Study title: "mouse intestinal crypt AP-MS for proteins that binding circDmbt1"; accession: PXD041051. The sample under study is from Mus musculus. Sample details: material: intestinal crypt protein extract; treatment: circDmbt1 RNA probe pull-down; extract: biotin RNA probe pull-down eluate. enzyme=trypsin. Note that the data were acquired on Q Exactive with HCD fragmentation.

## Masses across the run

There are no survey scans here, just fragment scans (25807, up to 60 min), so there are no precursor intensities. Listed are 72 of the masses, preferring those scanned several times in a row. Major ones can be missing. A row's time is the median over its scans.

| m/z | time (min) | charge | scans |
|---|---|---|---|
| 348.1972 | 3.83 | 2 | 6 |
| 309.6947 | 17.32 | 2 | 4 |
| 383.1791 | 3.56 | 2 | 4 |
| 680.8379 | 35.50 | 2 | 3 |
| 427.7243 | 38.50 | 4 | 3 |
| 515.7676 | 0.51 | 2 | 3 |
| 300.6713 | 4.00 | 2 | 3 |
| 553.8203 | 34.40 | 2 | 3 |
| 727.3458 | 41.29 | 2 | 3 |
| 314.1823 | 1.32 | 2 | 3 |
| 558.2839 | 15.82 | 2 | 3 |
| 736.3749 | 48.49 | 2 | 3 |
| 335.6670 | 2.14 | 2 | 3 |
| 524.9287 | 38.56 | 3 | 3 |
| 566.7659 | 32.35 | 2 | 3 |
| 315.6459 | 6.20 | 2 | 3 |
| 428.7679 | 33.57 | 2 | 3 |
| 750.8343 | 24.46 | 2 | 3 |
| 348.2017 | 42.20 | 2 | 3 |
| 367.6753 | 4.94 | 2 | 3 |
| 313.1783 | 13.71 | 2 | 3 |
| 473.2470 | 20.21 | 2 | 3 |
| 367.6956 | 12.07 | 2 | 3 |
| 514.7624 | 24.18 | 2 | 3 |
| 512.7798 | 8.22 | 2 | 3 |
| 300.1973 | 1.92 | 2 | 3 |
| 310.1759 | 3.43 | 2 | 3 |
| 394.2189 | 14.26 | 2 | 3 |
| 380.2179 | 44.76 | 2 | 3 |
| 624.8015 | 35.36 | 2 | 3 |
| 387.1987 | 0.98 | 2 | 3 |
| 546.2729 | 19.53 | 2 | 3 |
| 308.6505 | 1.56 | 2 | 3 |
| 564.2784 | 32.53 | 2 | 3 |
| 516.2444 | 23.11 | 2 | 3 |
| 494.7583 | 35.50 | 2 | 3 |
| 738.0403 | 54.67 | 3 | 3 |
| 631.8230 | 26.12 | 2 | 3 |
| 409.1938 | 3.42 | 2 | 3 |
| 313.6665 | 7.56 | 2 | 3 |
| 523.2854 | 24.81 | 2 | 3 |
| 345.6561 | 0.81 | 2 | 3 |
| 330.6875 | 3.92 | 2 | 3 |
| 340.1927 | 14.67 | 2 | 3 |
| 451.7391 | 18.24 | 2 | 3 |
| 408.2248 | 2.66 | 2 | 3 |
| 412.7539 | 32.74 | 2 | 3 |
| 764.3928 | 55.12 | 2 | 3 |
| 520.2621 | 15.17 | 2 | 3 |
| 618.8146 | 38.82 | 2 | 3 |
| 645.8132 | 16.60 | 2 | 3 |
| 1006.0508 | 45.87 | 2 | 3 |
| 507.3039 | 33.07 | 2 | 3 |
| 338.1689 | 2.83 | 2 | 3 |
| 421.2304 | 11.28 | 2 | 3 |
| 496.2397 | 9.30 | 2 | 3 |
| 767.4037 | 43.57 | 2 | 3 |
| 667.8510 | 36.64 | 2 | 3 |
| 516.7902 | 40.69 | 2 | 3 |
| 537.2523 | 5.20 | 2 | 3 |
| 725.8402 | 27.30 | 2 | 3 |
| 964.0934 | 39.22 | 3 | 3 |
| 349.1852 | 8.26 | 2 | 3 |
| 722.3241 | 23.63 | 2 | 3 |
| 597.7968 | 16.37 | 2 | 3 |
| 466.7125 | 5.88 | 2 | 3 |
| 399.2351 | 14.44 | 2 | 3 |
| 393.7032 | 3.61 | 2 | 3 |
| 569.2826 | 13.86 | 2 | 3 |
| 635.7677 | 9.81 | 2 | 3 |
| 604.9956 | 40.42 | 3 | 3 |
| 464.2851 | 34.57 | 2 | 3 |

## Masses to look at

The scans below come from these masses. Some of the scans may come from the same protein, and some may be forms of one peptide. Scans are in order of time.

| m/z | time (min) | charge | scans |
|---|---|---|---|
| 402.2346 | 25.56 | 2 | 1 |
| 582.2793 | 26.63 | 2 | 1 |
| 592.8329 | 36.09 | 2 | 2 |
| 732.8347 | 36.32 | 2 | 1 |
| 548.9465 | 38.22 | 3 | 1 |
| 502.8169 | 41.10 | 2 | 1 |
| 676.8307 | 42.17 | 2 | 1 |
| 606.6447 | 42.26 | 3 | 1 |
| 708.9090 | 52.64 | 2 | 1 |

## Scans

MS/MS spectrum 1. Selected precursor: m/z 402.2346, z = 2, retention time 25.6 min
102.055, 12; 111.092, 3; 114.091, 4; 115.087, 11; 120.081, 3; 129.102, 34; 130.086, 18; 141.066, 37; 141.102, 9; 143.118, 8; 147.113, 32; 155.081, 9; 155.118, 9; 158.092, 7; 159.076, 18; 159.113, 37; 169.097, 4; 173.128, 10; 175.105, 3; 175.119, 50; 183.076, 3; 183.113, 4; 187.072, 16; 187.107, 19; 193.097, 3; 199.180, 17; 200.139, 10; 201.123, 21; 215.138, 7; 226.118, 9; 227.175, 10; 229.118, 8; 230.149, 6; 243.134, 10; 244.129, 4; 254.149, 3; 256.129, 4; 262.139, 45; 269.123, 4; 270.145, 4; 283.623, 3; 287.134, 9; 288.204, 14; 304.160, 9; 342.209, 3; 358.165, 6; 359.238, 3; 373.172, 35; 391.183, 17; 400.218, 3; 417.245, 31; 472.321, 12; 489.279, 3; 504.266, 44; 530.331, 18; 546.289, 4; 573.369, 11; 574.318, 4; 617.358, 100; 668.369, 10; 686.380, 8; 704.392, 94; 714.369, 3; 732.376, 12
Leading candidate: VSSLIER
Reliability: 95%
Peak identities: [(102.055, "imm(E)"), (158.092, "y1-NH3"), (159.113, "a2"), (169.097, "b2-H2O"), (175.119, "y1"), (187.107, "b2"), (256.129, "b3-H2O"), (287.134, "y2-NH3"), (304.160, "y2"), (400.218, "y3-NH3"), (417.245, "y3"), (530.331, "y4"), (617.358, "y5"), (686.380, "y6-H2O"), (704.392, "y6")]

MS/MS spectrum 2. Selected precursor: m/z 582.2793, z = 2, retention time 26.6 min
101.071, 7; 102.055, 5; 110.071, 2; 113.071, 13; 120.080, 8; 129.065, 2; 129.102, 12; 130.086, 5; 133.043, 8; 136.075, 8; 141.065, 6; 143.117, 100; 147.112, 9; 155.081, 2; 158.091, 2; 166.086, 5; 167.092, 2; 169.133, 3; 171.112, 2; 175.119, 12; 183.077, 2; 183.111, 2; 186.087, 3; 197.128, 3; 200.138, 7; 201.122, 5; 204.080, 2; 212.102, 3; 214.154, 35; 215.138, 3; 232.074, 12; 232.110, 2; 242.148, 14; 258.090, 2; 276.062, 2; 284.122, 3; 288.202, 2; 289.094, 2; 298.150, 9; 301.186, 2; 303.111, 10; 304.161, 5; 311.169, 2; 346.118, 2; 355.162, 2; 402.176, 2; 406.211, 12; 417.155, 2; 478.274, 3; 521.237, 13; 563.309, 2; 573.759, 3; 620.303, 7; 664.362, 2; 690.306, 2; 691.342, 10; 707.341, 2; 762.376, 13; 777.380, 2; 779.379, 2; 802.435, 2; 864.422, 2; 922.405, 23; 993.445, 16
Leading candidate: (+57.02)-IAC(+57.02)AAVDC(+57.02)VK
Reliability: 85%
Not ruled out: something else (15%)
Peak identities: [(129.102, "y1-H2O"), (130.086, "y1-NH3"), (133.043, "imm(C(cam))"), (143.117, "a1"), (147.112, "y1"), (171.112, "b1"), (204.080, "int AC(+57.02)-CO"), (214.154, "a2"), (232.074, "int AC(+57.02)"), (242.148, "b2"), (276.062, "int DC(+57.02)"), (303.111, "int AC(+57.02)A"), (402.176, "b3"), (406.211, "y3"), (521.237, "y4"), (573.759, "prec-NH3++"), (620.303, "y5"), (691.342, "y6"), (762.376, "y7"), (922.405, "y8"), (993.445, "y9")]

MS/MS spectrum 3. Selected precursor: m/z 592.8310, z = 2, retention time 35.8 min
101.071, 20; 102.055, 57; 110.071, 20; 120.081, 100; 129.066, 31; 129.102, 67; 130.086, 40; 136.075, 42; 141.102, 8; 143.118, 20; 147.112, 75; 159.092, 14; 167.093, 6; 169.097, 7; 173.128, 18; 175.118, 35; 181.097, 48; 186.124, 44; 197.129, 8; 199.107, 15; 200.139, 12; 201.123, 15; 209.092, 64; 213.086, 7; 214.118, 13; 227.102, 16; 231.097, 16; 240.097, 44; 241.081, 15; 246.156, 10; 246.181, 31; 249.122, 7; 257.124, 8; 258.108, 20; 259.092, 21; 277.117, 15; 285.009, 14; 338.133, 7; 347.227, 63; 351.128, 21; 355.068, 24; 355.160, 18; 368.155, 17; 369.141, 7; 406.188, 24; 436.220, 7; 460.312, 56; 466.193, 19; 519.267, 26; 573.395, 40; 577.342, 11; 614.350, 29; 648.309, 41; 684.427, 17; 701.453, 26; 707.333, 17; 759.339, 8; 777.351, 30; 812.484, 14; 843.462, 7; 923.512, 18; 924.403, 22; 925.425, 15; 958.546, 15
Leading candidate: EPEQQILTVK
Reliability: 99%
Peak identities: [(101.071, "imm(Q)"), (102.055, "a1"), (129.102, "y1-H2O"), (130.086, "y1-NH3"), (147.112, "y1"), (199.107, "a2"), (209.092, "b2-H2O"), (227.102, "b2"), (246.181, "y2"), (338.133, "b3-H2O"), (347.227, "y3"), (355.160, "int PEQ"), (460.312, "y4"), (466.193, "b4-H2O"), (573.395, "y5"), (684.427, "y6-NH3"), (701.453, "y6"), (707.333, "b6-H2O"), (812.484, "y7-NH3"), (958.546, "y8")]

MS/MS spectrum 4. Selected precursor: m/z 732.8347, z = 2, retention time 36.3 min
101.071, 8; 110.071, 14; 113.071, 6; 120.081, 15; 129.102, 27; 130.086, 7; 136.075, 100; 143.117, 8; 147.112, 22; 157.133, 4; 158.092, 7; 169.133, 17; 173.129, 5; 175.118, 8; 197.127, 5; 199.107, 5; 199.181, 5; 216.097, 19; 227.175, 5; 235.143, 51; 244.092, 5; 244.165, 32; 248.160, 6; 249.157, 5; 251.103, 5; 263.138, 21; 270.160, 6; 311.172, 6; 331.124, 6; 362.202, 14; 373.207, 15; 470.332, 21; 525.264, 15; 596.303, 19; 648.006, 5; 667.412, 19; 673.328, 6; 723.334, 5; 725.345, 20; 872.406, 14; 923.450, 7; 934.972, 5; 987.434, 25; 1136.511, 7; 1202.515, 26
Leading candidate: VYSQDFEAYNTK
Reliability: 99%
Peak identities: [(101.071, "imm(Q)"), (120.081, "imm(F)"), (129.102, "y1-H2O"), (130.086, "y1-NH3"), (136.075, "imm(Y)"), (147.112, "y1"), (216.097, "int SQ"), (235.143, "a2"), (244.092, "int QD"), (248.160, "y2"), (251.103, "int YS"), (263.138, "b2"), (331.124, "int SQD"), (362.202, "y3"), (525.264, "y4"), (596.303, "y5"), (725.345, "y6"), (872.406, "y7"), (987.434, "y8")]

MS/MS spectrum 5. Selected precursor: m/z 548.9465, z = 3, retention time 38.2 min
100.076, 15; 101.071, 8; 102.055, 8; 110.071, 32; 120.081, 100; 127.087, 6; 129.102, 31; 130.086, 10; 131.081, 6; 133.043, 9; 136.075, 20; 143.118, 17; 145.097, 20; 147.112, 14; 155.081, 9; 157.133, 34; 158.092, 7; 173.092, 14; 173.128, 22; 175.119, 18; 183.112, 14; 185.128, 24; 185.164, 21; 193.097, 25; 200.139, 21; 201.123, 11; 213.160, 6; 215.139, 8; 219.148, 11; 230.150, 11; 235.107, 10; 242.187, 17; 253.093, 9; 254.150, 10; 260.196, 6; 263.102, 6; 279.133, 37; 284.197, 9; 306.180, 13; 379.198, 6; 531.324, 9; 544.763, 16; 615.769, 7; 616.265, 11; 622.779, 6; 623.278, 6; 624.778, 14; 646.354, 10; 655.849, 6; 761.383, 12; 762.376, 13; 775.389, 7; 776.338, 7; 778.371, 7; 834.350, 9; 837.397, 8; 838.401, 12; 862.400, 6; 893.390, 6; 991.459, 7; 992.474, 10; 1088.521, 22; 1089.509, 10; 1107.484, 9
Leading candidate: AIVIC(+57.02)PTDEDLKDR
Reliability: 99%
Peak identities: [(102.055, "imm(E)"), (133.043, "imm(C(cam))"), (157.133, "a2"), (158.092, "y1-NH3"), (175.119, "y1"), (185.128, "b2"), (284.197, "b3"), (379.198, "y6-H2O++"), (531.324, "y4"), (544.763, "y9++"), (615.769, "y10-H2O++"), (616.265, "y10-NH3++"), (624.778, "y10++"), (646.354, "y5"), (775.389, "y6"), (991.459, "y8"), (1088.521, "y9")]

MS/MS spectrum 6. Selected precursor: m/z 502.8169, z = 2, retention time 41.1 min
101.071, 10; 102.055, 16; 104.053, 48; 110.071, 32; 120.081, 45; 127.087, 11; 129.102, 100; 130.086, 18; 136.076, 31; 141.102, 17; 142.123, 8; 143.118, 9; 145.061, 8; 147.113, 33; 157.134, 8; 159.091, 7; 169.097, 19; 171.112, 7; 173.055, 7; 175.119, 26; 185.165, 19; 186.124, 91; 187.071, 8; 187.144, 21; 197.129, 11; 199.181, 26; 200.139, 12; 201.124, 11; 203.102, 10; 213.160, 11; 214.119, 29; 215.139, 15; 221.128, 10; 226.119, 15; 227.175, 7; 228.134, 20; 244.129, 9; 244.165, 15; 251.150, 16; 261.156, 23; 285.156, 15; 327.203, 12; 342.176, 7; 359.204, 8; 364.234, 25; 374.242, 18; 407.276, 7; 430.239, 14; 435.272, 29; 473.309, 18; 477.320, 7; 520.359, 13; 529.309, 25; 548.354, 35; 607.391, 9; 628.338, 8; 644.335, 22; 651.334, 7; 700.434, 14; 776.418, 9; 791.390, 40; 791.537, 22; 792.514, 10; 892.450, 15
Leading candidate: NVAILHLPK
Reliability: 98%
Peak identities: [(110.071, "imm(H)"), (129.102, "y1-H2O"), (130.086, "y1-NH3"), (147.113, "y1"), (186.124, "a2"), (214.119, "b2"), (244.165, "y2"), (285.156, "b3"), (607.391, "y5")]

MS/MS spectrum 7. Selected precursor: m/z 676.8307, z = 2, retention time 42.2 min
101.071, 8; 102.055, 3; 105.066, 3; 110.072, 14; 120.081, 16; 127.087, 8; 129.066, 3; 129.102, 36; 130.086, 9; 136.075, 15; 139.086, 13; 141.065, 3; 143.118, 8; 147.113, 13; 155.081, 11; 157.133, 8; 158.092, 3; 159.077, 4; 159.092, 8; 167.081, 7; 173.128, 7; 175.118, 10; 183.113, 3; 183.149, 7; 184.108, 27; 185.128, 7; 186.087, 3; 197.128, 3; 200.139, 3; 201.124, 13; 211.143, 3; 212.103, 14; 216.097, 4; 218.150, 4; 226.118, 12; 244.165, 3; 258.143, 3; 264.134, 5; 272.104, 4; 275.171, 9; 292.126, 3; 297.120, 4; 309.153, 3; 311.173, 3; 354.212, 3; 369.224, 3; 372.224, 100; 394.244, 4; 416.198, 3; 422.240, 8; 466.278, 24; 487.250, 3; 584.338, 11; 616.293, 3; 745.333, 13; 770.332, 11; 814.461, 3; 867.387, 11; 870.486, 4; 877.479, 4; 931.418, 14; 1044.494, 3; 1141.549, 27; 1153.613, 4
Leading candidate: (+57.02)-GPPLWEEDPGAK
Reliability: 70%
Not ruled out: something else (30%)
Peak identities: [(101.071, "int GA-CO"), (102.055, "imm(E)"), (127.087, "int PG-CO"), (129.066, "int GA"), (129.102, "y1-H2O"), (130.086, "y1-NH3"), (147.113, "y1"), (155.081, "int PG"), (159.092, "imm(W)"), (183.149, "int PL-CO"), (184.108, "a2"), (200.139, "y2-H2O"), (201.124, "y2-NH3"), (211.143, "int PL"), (212.103, "b2"), (218.150, "y2"), (226.118, "int PGA"), (258.143, "y3-NH3"), (275.171, "y3"), (309.153, "b3"), (354.212, "y4-H2O"), (372.224, "y4"), (394.244, "a4"), (422.240, "b4"), (487.250, "y5"), (616.293, "y6"), (745.333, "y7"), (770.332, "int PLWEED"), (931.418, "y8"), (1044.494, "y9"), (1141.549, "y10")]

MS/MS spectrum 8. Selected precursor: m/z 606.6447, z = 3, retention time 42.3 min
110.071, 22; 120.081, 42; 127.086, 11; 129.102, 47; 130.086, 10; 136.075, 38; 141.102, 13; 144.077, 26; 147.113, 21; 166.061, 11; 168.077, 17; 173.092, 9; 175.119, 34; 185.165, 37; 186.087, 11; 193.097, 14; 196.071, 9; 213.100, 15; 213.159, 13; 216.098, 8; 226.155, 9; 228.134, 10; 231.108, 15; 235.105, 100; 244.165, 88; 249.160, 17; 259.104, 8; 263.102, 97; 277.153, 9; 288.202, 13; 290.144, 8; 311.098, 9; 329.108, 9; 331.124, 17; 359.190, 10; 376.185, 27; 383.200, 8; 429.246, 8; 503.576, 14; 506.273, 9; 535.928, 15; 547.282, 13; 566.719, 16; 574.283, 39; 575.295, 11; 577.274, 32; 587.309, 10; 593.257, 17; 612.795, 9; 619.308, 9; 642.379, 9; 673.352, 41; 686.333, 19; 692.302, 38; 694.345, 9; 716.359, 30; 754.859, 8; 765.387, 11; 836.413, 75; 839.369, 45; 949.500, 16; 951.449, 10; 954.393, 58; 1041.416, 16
Leading candidate: VIPHFTATADAFKEDR
Reliability: 98%
Peak identities: [(110.071, "imm(H)"), (120.081, "imm(F)"), (175.119, "y1"), (185.165, "a2"), (213.159, "b2"), (290.144, "y2"), (383.200, "y6++"), (503.576, "y13+++"), (535.928, "y14+++"), (547.282, "y4"), (612.795, "y11++"), (686.333, "y12++"), (694.345, "y5"), (754.859, "y13++"), (765.387, "y6"), (951.449, "y8")]
Likely interfering peptide: DFIYVSQDPK, charge 2, m/z 606.30; its peaks: y1 147.113, y2 244.165, b2 263.102, y3 359.190, b3 376.185, y5 574.283, y6 673.352, y7 836.413, y8 949.500

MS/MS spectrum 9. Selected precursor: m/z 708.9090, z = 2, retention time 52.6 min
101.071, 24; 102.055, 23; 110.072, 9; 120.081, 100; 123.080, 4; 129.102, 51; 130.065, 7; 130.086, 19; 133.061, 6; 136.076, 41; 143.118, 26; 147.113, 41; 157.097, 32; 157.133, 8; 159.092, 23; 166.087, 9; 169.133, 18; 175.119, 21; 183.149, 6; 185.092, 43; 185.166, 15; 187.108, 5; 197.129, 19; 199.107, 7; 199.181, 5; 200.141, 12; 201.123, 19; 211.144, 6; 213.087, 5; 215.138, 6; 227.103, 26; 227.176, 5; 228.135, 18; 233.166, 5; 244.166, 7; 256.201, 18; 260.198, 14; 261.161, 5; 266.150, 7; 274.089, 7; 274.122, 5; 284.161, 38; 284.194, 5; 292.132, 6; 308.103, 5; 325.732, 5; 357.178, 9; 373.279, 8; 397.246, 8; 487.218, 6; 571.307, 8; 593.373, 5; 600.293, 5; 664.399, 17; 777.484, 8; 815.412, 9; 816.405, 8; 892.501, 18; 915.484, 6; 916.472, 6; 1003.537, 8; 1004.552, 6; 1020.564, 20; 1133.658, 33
Leading candidate: SPVLQDIAGYLLK
Reliability: 99%
Peak identities: [(101.071, "imm(Q)"), (129.102, "y1-H2O"), (130.086, "y1-NH3"), (136.076, "imm(Y)"), (147.113, "y1"), (157.097, "a2"), (185.092, "b2"), (260.198, "y2"), (266.150, "b3-H2O"), (284.161, "b3"), (292.132, "int AGY"), (357.178, "int LQD"), (373.279, "y3"), (397.246, "b4"), (593.373, "y5"), (664.399, "y6"), (777.484, "y7"), (892.501, "y8"), (1003.537, "y9-NH3"), (1020.564, "y9"), (1133.658, "y10")]

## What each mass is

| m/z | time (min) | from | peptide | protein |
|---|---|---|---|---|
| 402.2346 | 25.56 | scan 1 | VSSLIER | Pdia5 |
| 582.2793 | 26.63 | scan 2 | (+57.02)-IAC(+57.02)AAVDC(+57.02)VK | Pdia5 |
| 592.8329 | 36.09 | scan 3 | EPEQQILTVK | Gzma |
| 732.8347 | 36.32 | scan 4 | VYSQDFEAYNTK | Apob |
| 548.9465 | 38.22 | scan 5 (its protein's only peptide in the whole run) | AIVIC(+57.02)PTDEDLKDR | Hnrnpul1 (rests on one peptide) |
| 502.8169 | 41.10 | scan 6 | NVAILHLPK | Gzma |
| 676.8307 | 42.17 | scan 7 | (+57.02)-GPPLWEEDPGAK (uncertain) | Pdia5, if the peptide is right |
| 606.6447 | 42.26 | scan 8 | VIPHFTATADAFKEDR | Pdia5 |
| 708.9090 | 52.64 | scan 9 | SPVLQDIAGYLLK | Apob |

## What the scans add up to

- Scans 1, 2 and 8: 3 peptides of Protein disulfide-isomerase A5 (Pdia5, Q921X9). These scans cover residues 24-30, 430-445 and 447-456 of its 517 residues. Scan 7 may belong here too.
- Scans 3 and 6: 2 peptides of Granzyme A (Gzma, P11032). These scans cover residues 88-97 and 128-136 of its 260 residues.
- Scans 4 and 9: 2 peptides of Apolipoprotein B-100 (Apob, E9Q414). These scans cover residues 460-472 and 1992-2003 of its 4505 residues.